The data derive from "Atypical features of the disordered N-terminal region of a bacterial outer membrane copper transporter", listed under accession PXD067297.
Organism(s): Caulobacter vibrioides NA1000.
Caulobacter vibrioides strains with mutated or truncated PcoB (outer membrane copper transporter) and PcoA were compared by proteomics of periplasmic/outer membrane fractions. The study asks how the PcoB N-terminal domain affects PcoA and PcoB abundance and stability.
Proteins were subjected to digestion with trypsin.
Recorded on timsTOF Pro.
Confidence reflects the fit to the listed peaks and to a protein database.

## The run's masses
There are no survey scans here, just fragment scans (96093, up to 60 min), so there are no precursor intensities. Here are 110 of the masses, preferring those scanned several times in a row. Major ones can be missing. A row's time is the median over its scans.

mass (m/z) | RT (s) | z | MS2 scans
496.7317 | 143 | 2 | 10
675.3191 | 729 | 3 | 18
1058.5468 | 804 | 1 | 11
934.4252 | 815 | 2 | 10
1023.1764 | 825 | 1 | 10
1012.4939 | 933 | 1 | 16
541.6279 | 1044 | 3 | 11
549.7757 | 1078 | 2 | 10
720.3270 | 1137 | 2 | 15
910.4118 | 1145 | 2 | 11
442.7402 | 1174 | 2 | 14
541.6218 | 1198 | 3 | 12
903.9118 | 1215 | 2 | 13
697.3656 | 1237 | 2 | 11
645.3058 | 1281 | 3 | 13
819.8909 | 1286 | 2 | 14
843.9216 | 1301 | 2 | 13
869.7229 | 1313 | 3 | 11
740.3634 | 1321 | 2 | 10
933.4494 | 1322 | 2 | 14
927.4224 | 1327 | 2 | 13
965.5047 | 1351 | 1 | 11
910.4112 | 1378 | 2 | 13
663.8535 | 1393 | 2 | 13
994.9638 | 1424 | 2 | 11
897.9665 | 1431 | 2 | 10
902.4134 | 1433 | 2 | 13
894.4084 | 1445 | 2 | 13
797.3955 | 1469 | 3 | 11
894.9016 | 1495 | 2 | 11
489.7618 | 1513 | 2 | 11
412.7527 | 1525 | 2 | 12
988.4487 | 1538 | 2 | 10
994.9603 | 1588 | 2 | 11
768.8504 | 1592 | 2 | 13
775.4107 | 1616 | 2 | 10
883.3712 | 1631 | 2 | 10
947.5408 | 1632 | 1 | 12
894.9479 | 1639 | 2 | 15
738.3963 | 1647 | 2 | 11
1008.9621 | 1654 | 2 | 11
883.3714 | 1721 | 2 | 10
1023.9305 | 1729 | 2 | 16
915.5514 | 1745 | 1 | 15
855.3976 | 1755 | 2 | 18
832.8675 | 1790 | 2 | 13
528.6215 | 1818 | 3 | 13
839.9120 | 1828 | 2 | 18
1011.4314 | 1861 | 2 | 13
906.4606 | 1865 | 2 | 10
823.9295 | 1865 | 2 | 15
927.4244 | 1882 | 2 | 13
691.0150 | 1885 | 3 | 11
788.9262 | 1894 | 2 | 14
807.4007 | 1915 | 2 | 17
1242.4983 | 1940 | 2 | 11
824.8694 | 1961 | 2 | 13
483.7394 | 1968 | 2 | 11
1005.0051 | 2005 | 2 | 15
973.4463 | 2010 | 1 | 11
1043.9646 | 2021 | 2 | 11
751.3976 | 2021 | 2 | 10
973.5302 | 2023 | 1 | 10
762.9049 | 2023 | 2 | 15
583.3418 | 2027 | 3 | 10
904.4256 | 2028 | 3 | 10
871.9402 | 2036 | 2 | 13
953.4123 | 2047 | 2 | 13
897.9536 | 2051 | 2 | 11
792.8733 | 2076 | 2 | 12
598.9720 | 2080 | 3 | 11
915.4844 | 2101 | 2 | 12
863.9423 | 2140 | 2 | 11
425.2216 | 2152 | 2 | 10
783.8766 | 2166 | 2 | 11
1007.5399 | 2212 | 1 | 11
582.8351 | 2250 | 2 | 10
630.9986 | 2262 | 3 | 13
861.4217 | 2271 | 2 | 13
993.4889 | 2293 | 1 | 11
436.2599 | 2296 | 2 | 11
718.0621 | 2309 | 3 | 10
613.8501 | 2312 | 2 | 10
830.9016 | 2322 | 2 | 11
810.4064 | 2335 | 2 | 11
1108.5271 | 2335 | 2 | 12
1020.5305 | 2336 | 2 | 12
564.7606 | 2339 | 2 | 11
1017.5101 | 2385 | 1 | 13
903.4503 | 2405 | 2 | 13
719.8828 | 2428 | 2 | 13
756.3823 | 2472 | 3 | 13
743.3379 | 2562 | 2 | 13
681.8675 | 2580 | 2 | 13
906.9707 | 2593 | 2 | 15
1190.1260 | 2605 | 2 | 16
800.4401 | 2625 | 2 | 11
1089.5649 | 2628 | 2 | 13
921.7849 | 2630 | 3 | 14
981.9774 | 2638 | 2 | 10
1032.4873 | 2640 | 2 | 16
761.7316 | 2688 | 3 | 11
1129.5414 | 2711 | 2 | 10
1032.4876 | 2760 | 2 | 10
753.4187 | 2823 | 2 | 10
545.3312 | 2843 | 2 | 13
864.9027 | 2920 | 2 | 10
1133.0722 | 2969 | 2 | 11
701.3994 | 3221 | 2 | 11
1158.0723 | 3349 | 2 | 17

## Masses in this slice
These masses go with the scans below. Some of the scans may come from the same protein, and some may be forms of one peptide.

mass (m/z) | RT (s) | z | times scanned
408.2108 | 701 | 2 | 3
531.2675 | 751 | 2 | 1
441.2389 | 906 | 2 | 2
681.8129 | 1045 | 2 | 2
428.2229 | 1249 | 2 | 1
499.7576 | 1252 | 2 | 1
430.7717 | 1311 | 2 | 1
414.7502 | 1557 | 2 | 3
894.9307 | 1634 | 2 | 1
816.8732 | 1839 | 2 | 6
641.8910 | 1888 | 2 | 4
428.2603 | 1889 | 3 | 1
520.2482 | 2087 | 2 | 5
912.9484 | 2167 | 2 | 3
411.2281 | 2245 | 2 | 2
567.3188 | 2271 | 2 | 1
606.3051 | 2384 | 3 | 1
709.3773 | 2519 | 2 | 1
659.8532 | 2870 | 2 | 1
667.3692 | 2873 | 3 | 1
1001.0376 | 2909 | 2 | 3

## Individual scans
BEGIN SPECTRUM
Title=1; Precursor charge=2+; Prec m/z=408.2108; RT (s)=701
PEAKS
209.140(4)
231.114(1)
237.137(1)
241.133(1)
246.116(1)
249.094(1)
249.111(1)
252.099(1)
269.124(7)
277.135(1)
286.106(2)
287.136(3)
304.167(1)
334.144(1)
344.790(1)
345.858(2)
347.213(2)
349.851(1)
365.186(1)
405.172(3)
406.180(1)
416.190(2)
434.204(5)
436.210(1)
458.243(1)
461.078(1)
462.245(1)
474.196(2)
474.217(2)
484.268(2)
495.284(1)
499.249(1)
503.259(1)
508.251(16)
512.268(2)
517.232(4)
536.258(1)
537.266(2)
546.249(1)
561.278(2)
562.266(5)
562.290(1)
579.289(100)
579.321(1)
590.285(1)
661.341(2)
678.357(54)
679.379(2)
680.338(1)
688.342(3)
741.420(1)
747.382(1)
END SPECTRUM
Candidates:
1. HVAGFER [high]
Source protein: 3-methylmercaptopropionyl-CoA dehydrogenase (CCNA_03504, A0A0H3CCF5)
Peak assignments:
  304.167 y(2)
  508.251 y(4)
  579.289 y(5)
  678.357 y(6)
  237.137 b(2)
  365.186 b(4)
  512.268 b(5)
  287.136 y(2)-NH3
  434.204 y(3)-NH3
  246.116 y(4)-NH3++
  561.278 y(5)-H2O
  562.266 y(5)-NH3
  661.341 y(6)-NH3
  209.140 a(2)
  484.268 a(5)

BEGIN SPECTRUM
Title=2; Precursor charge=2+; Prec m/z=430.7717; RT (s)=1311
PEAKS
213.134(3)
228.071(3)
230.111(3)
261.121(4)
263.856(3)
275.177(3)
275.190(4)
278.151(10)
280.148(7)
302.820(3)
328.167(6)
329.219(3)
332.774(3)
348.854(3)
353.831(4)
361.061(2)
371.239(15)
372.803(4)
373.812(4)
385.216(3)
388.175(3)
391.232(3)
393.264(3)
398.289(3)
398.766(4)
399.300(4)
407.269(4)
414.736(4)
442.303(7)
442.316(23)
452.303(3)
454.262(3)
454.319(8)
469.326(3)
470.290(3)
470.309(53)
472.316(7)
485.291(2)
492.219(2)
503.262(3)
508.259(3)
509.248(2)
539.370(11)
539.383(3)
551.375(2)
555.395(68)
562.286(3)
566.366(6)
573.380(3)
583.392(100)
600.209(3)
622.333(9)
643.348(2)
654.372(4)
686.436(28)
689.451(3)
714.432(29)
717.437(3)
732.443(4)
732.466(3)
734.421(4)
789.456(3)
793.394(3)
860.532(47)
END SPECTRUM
Candidates:
1. RTLVLMK [fairly high]
Source protein: 3-methylmercaptopropionyl-CoA dehydrogenase (CCNA_03504, A0A0H3CCF5)
Peak assignments:
  278.151 y(2)
  391.232 y(3)
  371.239 b(3)
  470.309 b(4)
  583.392 b(5)
  714.432 b(6)
  452.303 b(4)-H2O
  566.366 b(5)-NH3
  442.316 a(4)
  555.395 a(5)
  686.436 a(6)
  860.532 precursor

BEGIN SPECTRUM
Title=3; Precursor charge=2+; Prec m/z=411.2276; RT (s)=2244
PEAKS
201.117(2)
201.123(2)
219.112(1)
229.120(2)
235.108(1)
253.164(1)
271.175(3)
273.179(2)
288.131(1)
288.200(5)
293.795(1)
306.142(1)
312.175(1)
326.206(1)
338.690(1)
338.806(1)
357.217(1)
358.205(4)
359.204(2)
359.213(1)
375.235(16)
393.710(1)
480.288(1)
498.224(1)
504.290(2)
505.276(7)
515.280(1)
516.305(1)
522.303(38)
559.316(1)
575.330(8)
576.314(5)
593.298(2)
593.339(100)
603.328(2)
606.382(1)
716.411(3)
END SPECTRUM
Candidates:
1. DLAFSLR [high]
Source protein: 3-methylmercaptopropionyl-CoA dehydrogenase (CCNA_03504, A0A0H3CCF5)
Peak assignments:
  288.200 y(2)
  375.235 y(3)
  522.303 y(4)
  593.339 y(5)
  229.120 b(2)
  271.175 y(2)-NH3
  358.205 y(3)-NH3
  504.290 y(4)-H2O
  505.276 y(4)-NH3
  575.330 y(5)-H2O
  576.314 y(5)-NH3
  201.123 a(2)
  219.112 int AF
  235.108 int FS

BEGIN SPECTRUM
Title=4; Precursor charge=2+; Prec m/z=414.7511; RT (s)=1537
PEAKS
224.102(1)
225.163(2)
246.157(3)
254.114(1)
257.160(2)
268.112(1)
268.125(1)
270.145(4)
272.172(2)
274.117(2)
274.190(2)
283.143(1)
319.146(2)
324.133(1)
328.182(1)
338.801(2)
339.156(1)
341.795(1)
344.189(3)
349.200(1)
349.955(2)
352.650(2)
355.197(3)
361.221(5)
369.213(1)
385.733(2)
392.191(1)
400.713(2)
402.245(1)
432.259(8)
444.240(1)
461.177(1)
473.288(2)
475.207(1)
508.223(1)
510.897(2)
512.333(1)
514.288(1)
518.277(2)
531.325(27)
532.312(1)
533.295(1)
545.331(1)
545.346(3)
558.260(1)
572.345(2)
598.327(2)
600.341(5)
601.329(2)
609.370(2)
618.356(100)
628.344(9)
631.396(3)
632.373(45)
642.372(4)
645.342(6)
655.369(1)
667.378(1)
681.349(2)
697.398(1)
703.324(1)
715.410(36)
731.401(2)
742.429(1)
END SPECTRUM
Candidates:
1. LPSGLSVR [high]
Source protein: Pentapeptide repeats containing protein (CCNA_01968, A0A0H3CAS8)
Peak assignments:
  274.190 y(2)
  361.221 y(3)
  531.325 y(5)
  618.356 y(6)
  715.410 y(7)
  355.197 b(4)
  257.160 y(2)-NH3
  344.189 y(3)-NH3
  600.341 y(6)-H2O
  601.329 y(6)-NH3
  697.398 y(7)-H2O
  349.200 y(7)-H2O++

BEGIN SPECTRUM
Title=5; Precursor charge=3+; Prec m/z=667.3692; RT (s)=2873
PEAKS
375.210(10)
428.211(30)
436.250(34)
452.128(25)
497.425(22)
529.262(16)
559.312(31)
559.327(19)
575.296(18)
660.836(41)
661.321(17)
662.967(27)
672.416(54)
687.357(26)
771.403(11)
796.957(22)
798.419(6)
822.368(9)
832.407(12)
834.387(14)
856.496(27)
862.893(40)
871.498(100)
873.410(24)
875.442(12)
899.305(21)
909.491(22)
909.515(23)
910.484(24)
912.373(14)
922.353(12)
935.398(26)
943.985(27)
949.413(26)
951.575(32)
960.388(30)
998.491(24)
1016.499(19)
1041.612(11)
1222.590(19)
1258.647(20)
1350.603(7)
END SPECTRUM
Candidates:
1. IAPIYEGTNGIQAIDLVGR [fairly high]
Source protein: 3-methylmercaptopropionyl-CoA dehydrogenase (CCNA_03504, A0A0H3CCF5)
Peak assignments:
  559.327 y(5)
  672.416 y(6)
  871.498 y(8)
  436.250 y(8)++
  1041.612 y(10)
  943.985 y(18)++
  1016.499 b(10)
  998.491 b(10)-H2O
  428.211 int QAID
  661.321 int PIYEGT

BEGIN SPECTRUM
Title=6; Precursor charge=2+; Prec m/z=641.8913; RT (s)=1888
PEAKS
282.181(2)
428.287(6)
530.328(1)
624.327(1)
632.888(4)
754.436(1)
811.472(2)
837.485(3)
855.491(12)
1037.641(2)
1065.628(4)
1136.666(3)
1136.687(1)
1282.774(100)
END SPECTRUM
Candidates:
1. LREELLTPIAK [fairly high]
Source protein: 3-methylmercaptopropionyl-CoA dehydrogenase (CCNA_03504, A0A0H3CCF5)
Peak assignments:
  428.287 y(4)
  855.491 b(7)
  1065.628 b(9)
  1136.666 b(10)
  837.485 b(7)-H2O
  632.888 precursor-H2O++
  1282.774 precursor
  282.181 int PIA

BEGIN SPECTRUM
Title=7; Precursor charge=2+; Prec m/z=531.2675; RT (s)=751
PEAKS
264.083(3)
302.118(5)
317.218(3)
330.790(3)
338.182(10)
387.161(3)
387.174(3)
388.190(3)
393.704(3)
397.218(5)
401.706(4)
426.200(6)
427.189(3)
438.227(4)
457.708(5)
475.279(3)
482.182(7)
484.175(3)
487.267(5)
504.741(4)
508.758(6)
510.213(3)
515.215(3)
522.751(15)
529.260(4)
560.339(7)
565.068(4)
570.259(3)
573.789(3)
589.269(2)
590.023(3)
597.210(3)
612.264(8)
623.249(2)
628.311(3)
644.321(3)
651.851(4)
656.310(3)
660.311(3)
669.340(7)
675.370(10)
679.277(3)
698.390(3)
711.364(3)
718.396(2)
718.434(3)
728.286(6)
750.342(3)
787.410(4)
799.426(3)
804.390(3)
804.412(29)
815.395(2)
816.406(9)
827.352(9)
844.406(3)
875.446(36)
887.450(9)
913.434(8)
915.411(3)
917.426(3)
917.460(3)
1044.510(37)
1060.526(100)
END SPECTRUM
Candidates:
1. WAEDKDVAK [high]
Source protein: Pentapeptide repeats containing protein (CCNA_01968, A0A0H3CAS8)
Peak assignments:
  317.218 y(3)
  560.339 y(5)
  675.370 y(6)
  338.182 y(6)++
  804.412 y(7)
  875.446 y(8)
  438.227 y(8)++
  387.161 b(3)
  915.411 b(8)
  393.704 y(7)-H2O++
  484.175 b(4)-H2O
  728.286 b(6)-NH3
  827.352 b(7)-NH3
  522.751 precursor-NH3++

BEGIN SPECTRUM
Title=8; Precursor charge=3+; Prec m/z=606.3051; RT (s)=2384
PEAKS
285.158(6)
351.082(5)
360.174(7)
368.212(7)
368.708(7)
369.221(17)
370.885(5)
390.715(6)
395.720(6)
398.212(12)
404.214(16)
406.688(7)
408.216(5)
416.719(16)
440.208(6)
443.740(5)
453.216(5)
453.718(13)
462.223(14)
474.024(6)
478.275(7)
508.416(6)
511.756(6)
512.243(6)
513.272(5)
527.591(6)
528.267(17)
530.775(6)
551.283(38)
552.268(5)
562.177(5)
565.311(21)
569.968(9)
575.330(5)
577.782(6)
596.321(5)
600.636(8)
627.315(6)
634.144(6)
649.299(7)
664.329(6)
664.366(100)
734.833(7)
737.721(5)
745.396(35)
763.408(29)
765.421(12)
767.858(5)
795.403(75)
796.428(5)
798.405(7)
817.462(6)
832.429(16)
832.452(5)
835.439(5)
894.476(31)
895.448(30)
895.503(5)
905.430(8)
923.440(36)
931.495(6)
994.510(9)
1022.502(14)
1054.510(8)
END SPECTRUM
Candidates:
1. LGIHGSPTC[+57.0215]VMLFEGAK [high]
Source protein: 3-methylmercaptopropionyl-CoA dehydrogenase (CCNA_03504, A0A0H3CCF5)
Peak assignments:
  404.214 y(4)
  551.283 y(5)
  664.366 y(6)
  795.403 y(7)
  398.212 y(7)++
  894.476 y(8)
  1054.510 y(9)
  478.275 b(5)
  565.311 b(6)
  763.408 b(8)
  923.440 b(9)
  462.223 b(9)++
  1022.502 b(10)
  511.756 b(10)++
  745.396 b(8)-H2O
  905.430 b(9)-H2O
  453.216 b(9)-H2O++
  895.448 a(9)
  994.510 a(10)
  600.636 precursor-NH3+++

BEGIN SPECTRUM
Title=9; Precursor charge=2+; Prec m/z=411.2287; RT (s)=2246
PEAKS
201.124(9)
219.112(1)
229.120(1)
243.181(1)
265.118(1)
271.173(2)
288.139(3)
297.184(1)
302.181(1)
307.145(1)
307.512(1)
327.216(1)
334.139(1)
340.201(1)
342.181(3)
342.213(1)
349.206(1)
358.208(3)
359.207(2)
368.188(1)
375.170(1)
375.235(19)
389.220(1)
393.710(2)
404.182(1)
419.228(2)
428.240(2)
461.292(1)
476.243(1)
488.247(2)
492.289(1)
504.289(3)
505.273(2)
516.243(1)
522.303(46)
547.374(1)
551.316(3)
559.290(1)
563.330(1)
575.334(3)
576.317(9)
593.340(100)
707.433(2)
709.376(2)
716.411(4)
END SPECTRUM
Same precursor as scan 3 and at about the same time. Recurring here: scan 3's b(2), y(3), y(4) and y(5).
Candidates:
1. DLAFSLR [fairly high]
Source protein: 3-methylmercaptopropionyl-CoA dehydrogenase (CCNA_03504, A0A0H3CCF5)
Peak assignments:
  375.235 y(3)
  522.303 y(4)
  593.340 y(5)
  229.120 b(2)
  271.173 y(2)-NH3
  358.208 y(3)-NH3
  504.289 y(4)-H2O
  505.273 y(4)-NH3
  575.334 y(5)-H2O
  576.317 y(5)-NH3
  516.243 b(5)-H2O
  201.124 a(2)
  219.112 int AF
  419.228 int LAFS

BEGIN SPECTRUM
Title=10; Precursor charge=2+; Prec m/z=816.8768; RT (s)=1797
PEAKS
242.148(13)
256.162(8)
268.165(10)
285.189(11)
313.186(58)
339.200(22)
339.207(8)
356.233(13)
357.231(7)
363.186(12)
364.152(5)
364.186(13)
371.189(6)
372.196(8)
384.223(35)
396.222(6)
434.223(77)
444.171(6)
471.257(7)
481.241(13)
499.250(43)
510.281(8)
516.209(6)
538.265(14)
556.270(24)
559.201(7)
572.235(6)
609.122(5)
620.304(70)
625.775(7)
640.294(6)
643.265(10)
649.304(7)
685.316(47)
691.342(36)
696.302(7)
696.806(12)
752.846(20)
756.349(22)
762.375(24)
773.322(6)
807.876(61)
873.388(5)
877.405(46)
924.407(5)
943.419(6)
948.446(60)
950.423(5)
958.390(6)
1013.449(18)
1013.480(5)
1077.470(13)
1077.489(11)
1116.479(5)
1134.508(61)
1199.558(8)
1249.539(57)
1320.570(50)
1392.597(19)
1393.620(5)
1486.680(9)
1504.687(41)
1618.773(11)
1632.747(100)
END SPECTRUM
Candidates:
1. GALAADGEADAAWAESK [high]
Source protein: 3-methylmercaptopropionyl-CoA dehydrogenase (CCNA_03504, A0A0H3CCF5)
Peak assignments:
  363.186 y(3)
  434.223 y(4)
  620.304 y(5)
  691.342 y(6)
  762.375 y(7)
  877.405 y(8)
  948.446 y(9)
  1077.489 y(10)
  1134.508 y(11)
  1249.539 y(12)
  1320.570 y(13)
  696.302 y(14)++
  1504.687 y(15)
  752.846 y(15)++
  242.148 b(3)
  313.186 b(4)
  384.223 b(5)
  499.250 b(6)
  556.270 b(7)
  685.316 b(8)
  756.349 b(9)
  1013.449 b(12)
  1116.479 y(11)-H2O
  1486.680 y(15)-H2O
  481.241 b(6)-H2O
  538.265 b(7)-H2O
  924.407 b(11)-H2O
  285.189 a(4)
  471.257 a(6)
  807.876 precursor-H2O++
  1632.747 precursor
  371.189 int LAAD
  696.806 y(14)++ isotope

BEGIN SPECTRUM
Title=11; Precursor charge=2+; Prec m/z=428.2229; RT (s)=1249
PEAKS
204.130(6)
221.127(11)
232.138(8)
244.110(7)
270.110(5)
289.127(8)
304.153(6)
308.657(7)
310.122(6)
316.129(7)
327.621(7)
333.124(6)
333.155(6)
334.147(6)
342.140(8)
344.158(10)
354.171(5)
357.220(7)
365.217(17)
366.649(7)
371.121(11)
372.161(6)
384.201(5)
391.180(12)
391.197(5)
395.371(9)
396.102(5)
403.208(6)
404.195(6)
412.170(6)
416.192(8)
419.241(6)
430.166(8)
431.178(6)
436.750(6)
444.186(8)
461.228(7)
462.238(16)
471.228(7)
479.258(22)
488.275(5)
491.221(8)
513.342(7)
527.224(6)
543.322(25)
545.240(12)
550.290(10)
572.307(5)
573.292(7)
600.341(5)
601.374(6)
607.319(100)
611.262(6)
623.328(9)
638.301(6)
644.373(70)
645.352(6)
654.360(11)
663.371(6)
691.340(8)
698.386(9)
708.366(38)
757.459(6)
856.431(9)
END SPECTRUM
Candidates:
1. FTGANFAK [high]
Source protein: Pentapeptide repeats containing protein (CCNA_01968, A0A0H3CAS8)
Peak assignments:
  365.217 y(3)
  479.258 y(4)
  550.290 y(5)
  607.319 y(6)
  708.366 y(7)
  491.221 b(5)
  638.301 b(6)
  462.238 y(4)-NH3
  691.340 y(7)-NH3
  221.127 a(2)
  333.155 int ANF
  404.195 int ANFA

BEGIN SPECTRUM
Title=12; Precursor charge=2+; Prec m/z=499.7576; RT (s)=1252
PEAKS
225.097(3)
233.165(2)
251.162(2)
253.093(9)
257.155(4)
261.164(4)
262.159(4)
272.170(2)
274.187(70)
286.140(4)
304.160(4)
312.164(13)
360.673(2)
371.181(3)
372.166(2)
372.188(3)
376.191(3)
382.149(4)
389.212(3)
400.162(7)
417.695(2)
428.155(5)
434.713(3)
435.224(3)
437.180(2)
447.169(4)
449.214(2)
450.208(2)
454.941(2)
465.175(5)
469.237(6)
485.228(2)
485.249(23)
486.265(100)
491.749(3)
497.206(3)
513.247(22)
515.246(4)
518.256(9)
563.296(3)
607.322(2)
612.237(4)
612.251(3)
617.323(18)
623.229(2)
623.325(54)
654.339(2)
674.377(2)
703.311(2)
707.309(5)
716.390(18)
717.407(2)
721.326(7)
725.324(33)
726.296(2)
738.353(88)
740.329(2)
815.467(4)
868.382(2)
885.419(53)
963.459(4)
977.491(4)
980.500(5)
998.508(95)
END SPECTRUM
Candidates:
1. LFDHPDVR [high]
Source protein: 3-methylmercaptopropionyl-CoA dehydrogenase (CCNA_03504, A0A0H3CCF5)
Peak assignments:
  274.187 y(2)
  389.212 y(3)
  486.265 y(4)
  623.325 y(5)
  312.164 y(5)++
  738.353 y(6)
  885.419 y(7)
  261.164 b(2)
  376.191 b(3)
  513.247 b(4)
  725.324 b(6)
  372.188 y(3)-NH3
  469.237 y(4)-NH3
  721.326 y(6)-NH3
  360.673 y(6)-H2O++
  868.382 y(7)-NH3
  707.309 b(6)-H2O
  233.165 a(2)
  485.249 a(4)
  998.508 precursor
  225.097 int DH-CO
  253.093 int DH
  400.162 int FDH
  449.214 int HPDV
  465.175 int DHPD

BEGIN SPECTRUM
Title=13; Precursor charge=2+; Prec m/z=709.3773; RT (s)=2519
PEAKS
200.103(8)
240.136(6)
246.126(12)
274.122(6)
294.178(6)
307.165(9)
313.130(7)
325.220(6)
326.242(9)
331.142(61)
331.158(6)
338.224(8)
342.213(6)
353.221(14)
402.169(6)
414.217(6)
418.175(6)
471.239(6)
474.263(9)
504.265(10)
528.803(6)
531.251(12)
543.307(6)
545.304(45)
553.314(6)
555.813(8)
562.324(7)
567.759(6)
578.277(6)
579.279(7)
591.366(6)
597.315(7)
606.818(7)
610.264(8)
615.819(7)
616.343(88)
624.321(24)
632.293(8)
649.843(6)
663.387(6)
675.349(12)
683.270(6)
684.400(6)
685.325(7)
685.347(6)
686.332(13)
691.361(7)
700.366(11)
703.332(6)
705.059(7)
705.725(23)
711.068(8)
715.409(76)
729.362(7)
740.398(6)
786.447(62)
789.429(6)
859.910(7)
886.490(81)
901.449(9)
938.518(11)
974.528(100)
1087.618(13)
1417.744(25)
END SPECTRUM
Candidates:
1. GIC[+57.0215]LSTAVAADLAR [high]
Source protein: 3-methylmercaptopropionyl-CoA dehydrogenase (CCNA_03504, A0A0H3CCF5)
Peak assignments:
  474.263 y(4)
  545.304 y(5)
  616.343 y(6)
  715.409 y(7)
  786.447 y(8)
  974.528 y(10)
  1087.618 y(11)
  624.321 y(12)++
  331.142 b(3)
  531.251 b(5)
  703.332 b(7)
  342.213 y(3)-NH3
  615.819 y(12)-NH3++
  313.130 b(3)-H2O
  685.325 b(7)-H2O
  675.349 a(7)
  700.366 precursor-H2O++
  1417.744 precursor
  246.126 int IC[+57.0215]-CO
  274.122 int IC[+57.0215]

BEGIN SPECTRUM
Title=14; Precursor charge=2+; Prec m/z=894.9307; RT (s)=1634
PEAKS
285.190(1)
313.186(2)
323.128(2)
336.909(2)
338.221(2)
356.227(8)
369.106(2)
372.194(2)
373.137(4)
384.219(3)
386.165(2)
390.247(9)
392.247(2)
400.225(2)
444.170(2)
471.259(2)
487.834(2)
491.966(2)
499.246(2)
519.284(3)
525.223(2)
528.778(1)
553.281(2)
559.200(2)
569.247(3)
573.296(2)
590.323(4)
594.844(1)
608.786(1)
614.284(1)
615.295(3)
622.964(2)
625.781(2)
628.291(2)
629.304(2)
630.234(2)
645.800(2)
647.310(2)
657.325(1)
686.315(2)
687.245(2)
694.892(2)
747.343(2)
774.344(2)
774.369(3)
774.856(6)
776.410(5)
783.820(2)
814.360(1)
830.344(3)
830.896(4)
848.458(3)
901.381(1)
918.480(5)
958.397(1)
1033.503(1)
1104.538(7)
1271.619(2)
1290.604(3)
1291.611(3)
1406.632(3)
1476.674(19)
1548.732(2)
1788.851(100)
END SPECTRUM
Compared with scan 10, this peptide measures about 156.11 Da heavier. Shared peaks include scan 10's b(4), b(5) and b(6). Moved by the same mass: that scan's y(3) to 519.284 (y(4) here), y(4) to 590.323 (y(5) here), y(5) to 776.410 (y(6) here), y(7) to 918.480 (y(8) here), y(8) to 1033.503 (y(9) here).
Candidates:
1. GALAADGEADAAWAESKR [high]
Source protein: 3-methylmercaptopropionyl-CoA dehydrogenase (CCNA_03504, A0A0H3CCF5)
Peak assignments:
  390.247 y(3)
  519.284 y(4)
  590.323 y(5)
  776.410 y(6)
  918.480 y(8)
  1033.503 y(9)
  1104.538 y(10)
  1290.604 y(12)
  645.800 y(12)++
  1476.674 y(14)
  774.369 y(15)++
  830.896 y(16)++
  313.186 b(4)
  384.219 b(5)
  499.246 b(6)
  573.296 y(5)-NH3
  608.786 y(11)-NH3++
  285.190 a(4)
  356.227 a(5)
  1788.851 precursor
  373.137 int ADGE
  1291.611 y(12) isotope

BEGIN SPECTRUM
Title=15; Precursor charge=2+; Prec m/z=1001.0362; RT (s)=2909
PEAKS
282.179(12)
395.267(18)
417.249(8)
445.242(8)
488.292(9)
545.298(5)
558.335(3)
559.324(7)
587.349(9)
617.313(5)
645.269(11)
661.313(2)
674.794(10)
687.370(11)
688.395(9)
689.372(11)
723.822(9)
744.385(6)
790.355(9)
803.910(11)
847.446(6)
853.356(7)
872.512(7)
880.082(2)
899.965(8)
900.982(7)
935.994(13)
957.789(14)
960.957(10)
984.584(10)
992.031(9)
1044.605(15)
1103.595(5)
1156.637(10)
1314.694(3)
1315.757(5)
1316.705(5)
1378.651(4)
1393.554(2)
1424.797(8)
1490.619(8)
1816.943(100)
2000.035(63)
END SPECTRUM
Candidates:
1. IAPIYEGTN[+0.9840]GIQAIDLVGR [fairly high]
Source protein: 3-methylmercaptopropionyl-CoA dehydrogenase (CCNA_03504, A0A0H3CCF5)
Peak assignments:
  559.324 y(5)
  984.584 y(9)
  1156.637 y(11)
  1314.694 y(13)
  803.910 y(15)++
  1816.943 y(17)
  282.179 b(3)
  395.267 b(4)
  558.335 b(5)
  687.370 b(6)
  744.385 b(7)
  899.965 y(17)-H2O++
  935.994 y(18)-NH3++
  992.031 precursor-H2O++
  445.242 int APIY

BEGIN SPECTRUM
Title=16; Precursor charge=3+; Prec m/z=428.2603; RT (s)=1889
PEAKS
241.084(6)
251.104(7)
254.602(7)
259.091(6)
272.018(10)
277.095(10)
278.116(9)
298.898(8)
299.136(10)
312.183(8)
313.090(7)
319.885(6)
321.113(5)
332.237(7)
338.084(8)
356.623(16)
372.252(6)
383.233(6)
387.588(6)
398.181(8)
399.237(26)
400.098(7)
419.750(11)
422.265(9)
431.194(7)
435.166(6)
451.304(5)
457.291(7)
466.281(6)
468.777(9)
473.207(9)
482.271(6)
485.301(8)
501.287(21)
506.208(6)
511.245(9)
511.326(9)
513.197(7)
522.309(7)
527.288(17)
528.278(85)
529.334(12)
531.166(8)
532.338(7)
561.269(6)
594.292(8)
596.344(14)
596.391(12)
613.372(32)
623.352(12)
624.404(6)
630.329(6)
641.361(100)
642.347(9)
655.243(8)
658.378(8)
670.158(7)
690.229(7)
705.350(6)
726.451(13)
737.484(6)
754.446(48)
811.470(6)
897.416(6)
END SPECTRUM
Candidates:
1. LREELLTPIAK [fairly high]
Source protein: 3-methylmercaptopropionyl-CoA dehydrogenase (CCNA_03504, A0A0H3CCF5)
Peak assignments:
  529.334 y(5)
  399.237 b(3)
  528.278 b(4)
  641.361 b(5)
  754.446 b(6)
  511.326 y(5)-H2O
  624.404 y(6)-H2O
  623.352 b(5)-H2O
  726.451 a(6)
  241.084 int EE-H2O
  259.091 int EE

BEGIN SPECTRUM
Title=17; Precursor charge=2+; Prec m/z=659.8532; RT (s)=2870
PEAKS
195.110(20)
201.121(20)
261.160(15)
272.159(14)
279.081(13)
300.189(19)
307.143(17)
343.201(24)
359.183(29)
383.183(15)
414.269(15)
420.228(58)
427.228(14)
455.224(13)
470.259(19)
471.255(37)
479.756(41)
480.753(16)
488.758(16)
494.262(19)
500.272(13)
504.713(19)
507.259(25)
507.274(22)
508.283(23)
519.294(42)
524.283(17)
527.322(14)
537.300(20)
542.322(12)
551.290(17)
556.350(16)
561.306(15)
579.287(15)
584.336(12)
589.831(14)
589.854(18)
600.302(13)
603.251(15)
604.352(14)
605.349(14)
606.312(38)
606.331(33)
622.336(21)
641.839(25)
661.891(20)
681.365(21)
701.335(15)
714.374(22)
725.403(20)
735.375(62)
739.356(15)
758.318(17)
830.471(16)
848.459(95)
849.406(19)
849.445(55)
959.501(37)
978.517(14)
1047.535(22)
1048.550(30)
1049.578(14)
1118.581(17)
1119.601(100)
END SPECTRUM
Candidates:
1. SLAAQLESVLC[+57.0215]K [high]
Source protein: PaaI-family thioesterase-like protein (CCNA_03564, A0A0H3CFA2)
Peak assignments:
  307.143 y(2)
  420.228 y(3)
  519.294 y(4)
  606.331 y(5)
  735.375 y(6)
  848.459 y(7)
  488.758 y(8)++
  1047.535 y(9)
  524.283 y(9)++
  1118.581 y(10)
  201.121 b(2)
  272.159 b(3)
  343.201 b(4)
  471.255 b(5)
  584.336 b(6)
  359.183 y(6)-H2O++
  959.501 y(8)-NH3
  479.756 y(8)-H2O++
  551.290 y(10)-NH3++
  300.189 int SVL

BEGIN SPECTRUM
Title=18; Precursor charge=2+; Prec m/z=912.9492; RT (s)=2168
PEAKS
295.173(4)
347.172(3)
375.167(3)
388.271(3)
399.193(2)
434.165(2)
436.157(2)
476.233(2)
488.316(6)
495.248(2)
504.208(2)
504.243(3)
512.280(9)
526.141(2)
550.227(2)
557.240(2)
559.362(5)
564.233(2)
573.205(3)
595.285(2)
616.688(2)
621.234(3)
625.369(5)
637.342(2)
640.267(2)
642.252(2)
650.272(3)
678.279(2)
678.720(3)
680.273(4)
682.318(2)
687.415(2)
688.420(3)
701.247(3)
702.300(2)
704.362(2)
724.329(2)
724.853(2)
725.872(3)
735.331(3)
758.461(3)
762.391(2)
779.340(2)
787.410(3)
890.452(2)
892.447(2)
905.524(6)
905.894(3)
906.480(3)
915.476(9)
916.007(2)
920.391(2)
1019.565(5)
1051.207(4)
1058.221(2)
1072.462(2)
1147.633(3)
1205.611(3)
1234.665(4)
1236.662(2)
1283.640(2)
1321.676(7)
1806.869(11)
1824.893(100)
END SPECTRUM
Candidates:
1. MSGVESSGANFAQATLVR [high]
Source protein: Pentapeptide repeats containing protein (CCNA_01968, A0A0H3CAS8)
Peak assignments:
  488.316 y(4)
  559.362 y(5)
  687.415 y(6)
  758.461 y(7)
  905.524 y(8)
  1019.565 y(9)
  1147.633 y(11)
  1234.665 y(12)
  1321.676 y(13)
  725.872 y(14)++
  375.167 b(4)
  504.208 b(5)
  678.279 b(7)
  920.391 b(10)
  1824.893 precursor

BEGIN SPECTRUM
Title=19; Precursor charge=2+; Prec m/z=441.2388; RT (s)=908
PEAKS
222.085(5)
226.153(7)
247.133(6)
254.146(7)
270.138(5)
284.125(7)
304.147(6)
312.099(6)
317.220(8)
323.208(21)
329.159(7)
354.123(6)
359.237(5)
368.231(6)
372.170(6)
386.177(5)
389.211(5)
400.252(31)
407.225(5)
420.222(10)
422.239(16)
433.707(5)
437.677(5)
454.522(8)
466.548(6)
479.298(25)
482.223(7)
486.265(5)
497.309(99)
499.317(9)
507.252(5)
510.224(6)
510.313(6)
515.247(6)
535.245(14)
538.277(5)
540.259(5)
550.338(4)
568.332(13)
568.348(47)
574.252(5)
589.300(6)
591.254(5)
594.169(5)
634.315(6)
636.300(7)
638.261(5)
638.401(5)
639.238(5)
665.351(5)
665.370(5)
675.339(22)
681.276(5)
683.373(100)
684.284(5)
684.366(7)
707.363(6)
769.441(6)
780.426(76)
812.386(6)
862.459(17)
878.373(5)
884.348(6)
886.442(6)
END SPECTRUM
Candidates:
1. TPDAPPGVK [high]
Source protein: 3-methylmercaptopropionyl-CoA dehydrogenase (CCNA_03504, A0A0H3CCF5)
Peak assignments:
  400.252 y(4)
  497.309 y(5)
  568.348 y(6)
  683.373 y(7)
  780.426 y(8)
  482.223 b(5)
  636.300 b(7)
  665.370 y(7)-H2O
  284.125 int PDA

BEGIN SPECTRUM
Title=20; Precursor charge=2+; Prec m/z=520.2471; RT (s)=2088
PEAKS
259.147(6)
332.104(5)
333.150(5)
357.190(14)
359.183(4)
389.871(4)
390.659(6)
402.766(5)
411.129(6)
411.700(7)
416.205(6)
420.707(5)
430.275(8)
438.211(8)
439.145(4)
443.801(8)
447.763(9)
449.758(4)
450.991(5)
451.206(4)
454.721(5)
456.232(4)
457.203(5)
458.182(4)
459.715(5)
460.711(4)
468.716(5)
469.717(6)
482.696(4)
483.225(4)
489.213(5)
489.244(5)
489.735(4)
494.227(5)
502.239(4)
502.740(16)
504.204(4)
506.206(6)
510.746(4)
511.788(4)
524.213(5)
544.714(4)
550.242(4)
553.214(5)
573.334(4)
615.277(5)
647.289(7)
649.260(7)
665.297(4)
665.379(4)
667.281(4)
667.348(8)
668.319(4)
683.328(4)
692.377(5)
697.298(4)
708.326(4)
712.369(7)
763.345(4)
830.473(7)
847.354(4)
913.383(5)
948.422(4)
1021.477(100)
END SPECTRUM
Candidates: unassigned

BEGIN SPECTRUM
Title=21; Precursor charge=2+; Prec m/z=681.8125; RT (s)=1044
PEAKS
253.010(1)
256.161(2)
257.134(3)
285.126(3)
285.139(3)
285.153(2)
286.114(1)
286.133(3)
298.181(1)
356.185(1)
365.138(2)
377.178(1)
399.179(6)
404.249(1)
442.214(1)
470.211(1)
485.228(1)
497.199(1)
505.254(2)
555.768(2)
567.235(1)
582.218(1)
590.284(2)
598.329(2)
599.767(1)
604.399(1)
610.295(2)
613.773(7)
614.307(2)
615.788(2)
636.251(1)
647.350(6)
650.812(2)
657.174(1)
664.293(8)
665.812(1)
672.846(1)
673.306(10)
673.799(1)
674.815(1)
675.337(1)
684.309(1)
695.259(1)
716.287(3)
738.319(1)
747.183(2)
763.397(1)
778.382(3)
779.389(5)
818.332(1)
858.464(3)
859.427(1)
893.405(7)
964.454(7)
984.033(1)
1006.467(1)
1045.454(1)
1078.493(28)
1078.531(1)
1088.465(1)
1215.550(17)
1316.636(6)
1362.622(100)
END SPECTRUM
Candidates:
1. FHNADMTGSNLR [high]
Source protein: Pentapeptide repeats containing protein (CCNA_01968, A0A0H3CAS8)
Peak assignments:
  647.350 y(6)
  778.382 y(7)
  893.405 y(8)
  964.454 y(9)
  1078.493 y(10)
  1215.550 y(11)
  285.139 b(2)
  399.179 b(3)
  470.211 b(4)
  716.287 b(6)
  599.767 y(11)-NH3++
  567.235 b(5)-H2O
  673.306 precursor-NH3++
  1362.622 precursor

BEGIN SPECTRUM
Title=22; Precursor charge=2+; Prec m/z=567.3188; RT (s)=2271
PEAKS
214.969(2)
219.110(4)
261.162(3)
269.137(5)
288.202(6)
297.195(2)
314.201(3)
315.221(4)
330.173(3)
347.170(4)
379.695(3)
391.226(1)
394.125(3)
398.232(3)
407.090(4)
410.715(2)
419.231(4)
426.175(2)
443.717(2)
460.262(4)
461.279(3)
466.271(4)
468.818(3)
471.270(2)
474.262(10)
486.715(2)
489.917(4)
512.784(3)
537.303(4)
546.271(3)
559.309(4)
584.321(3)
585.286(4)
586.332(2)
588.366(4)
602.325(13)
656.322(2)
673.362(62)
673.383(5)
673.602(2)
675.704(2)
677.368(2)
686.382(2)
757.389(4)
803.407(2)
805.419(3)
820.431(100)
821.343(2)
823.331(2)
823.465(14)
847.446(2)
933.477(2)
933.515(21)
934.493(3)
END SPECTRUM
Candidates:
1. SLIFAQGELR [high]
Source protein: PaaI-family thioesterase-like protein (CCNA_03564, A0A0H3CFA2)
Peak assignments:
  288.202 y(2)
  474.262 y(4)
  602.325 y(5)
  673.362 y(6)
  820.431 y(7)
  410.715 y(7)++
  933.515 y(8)
  461.279 b(4)
  584.321 y(5)-H2O
  803.407 y(7)-NH3
  347.170 int FAQ

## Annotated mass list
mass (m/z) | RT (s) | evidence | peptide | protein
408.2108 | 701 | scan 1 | HVAGFER | 3-methylmercaptopropionyl-CoA dehydrogenase (A0A0H3CCF5)
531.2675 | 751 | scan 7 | WAEDKDVAK | Pentapeptide repeats containing protein (A0A0H3CAS8)
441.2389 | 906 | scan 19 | TPDAPPGVK | 3-methylmercaptopropionyl-CoA dehydrogenase (A0A0H3CCF5)
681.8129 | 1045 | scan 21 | FHNADMTGSNLR | Pentapeptide repeats containing protein (A0A0H3CAS8)
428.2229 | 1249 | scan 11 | FTGANFAK | Pentapeptide repeats containing protein (A0A0H3CAS8)
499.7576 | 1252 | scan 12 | LFDHPDVR | 3-methylmercaptopropionyl-CoA dehydrogenase (A0A0H3CCF5)
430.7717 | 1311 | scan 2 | RTLVLMK | 3-methylmercaptopropionyl-CoA dehydrogenase (A0A0H3CCF5)
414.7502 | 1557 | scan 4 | LPSGLSVR | Pentapeptide repeats containing protein (A0A0H3CAS8)
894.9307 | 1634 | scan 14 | GALAADGEADAAWAESKR | 3-methylmercaptopropionyl-CoA dehydrogenase (A0A0H3CCF5)
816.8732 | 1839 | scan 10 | GALAADGEADAAWAESK | 3-methylmercaptopropionyl-CoA dehydrogenase (A0A0H3CCF5)
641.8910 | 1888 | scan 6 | LREELLTPIAK | 3-methylmercaptopropionyl-CoA dehydrogenase (A0A0H3CCF5)
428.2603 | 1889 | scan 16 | LREELLTPIAK | 3-methylmercaptopropionyl-CoA dehydrogenase (A0A0H3CCF5)
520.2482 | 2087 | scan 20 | not assigned | -
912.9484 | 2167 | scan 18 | MSGVESSGANFAQATLVR | Pentapeptide repeats containing protein (A0A0H3CAS8)
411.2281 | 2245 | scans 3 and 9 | DLAFSLR | 3-methylmercaptopropionyl-CoA dehydrogenase (A0A0H3CCF5)
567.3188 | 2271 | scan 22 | SLIFAQGELR | PaaI-family thioesterase-like protein (A0A0H3CFA2)
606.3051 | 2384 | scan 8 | LGIHGSPTC[+57.0215]VMLFEGAK | 3-methylmercaptopropionyl-CoA dehydrogenase (A0A0H3CCF5)
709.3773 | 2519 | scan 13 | GIC[+57.0215]LSTAVAADLAR | 3-methylmercaptopropionyl-CoA dehydrogenase (A0A0H3CCF5)
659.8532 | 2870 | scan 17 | SLAAQLESVLC[+57.0215]K | PaaI-family thioesterase-like protein (A0A0H3CFA2)
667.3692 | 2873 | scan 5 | IAPIYEGTNGIQAIDLVGR | 3-methylmercaptopropionyl-CoA dehydrogenase (A0A0H3CCF5)
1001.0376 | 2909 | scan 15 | IAPIYEGTN[+0.9840]GIQAIDLVGR | 3-methylmercaptopropionyl-CoA dehydrogenase (A0A0H3CCF5)

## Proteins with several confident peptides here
- Scans 1, 2, 3, 5, 6, 8, 9, 10, 12, 13, 14, 15, 16 and 19: 11 peptides of 3-methylmercaptopropionyl-CoA dehydrogenase (CCNA_03504, A0A0H3CCF5). These scans cover residues 27-40, 231-239, 272-288, 350-364, 372-385, 398-408, 446-464 and 548-565 of its 603 residues.
- Scans 4, 7, 11, 18 and 21: 5 peptides of Pentapeptide repeats containing protein (CCNA_01968, A0A0H3CAS8). These scans cover residues 25-33, 56-63, 111-128, 191-202 and 248-255 of its 289 residues.
- Scans 17 and 22: 2 peptides of PaaI-family thioesterase-like protein (CCNA_03564, A0A0H3CFA2). These scans cover residues 4-15 and 51-60 of its 79 residues.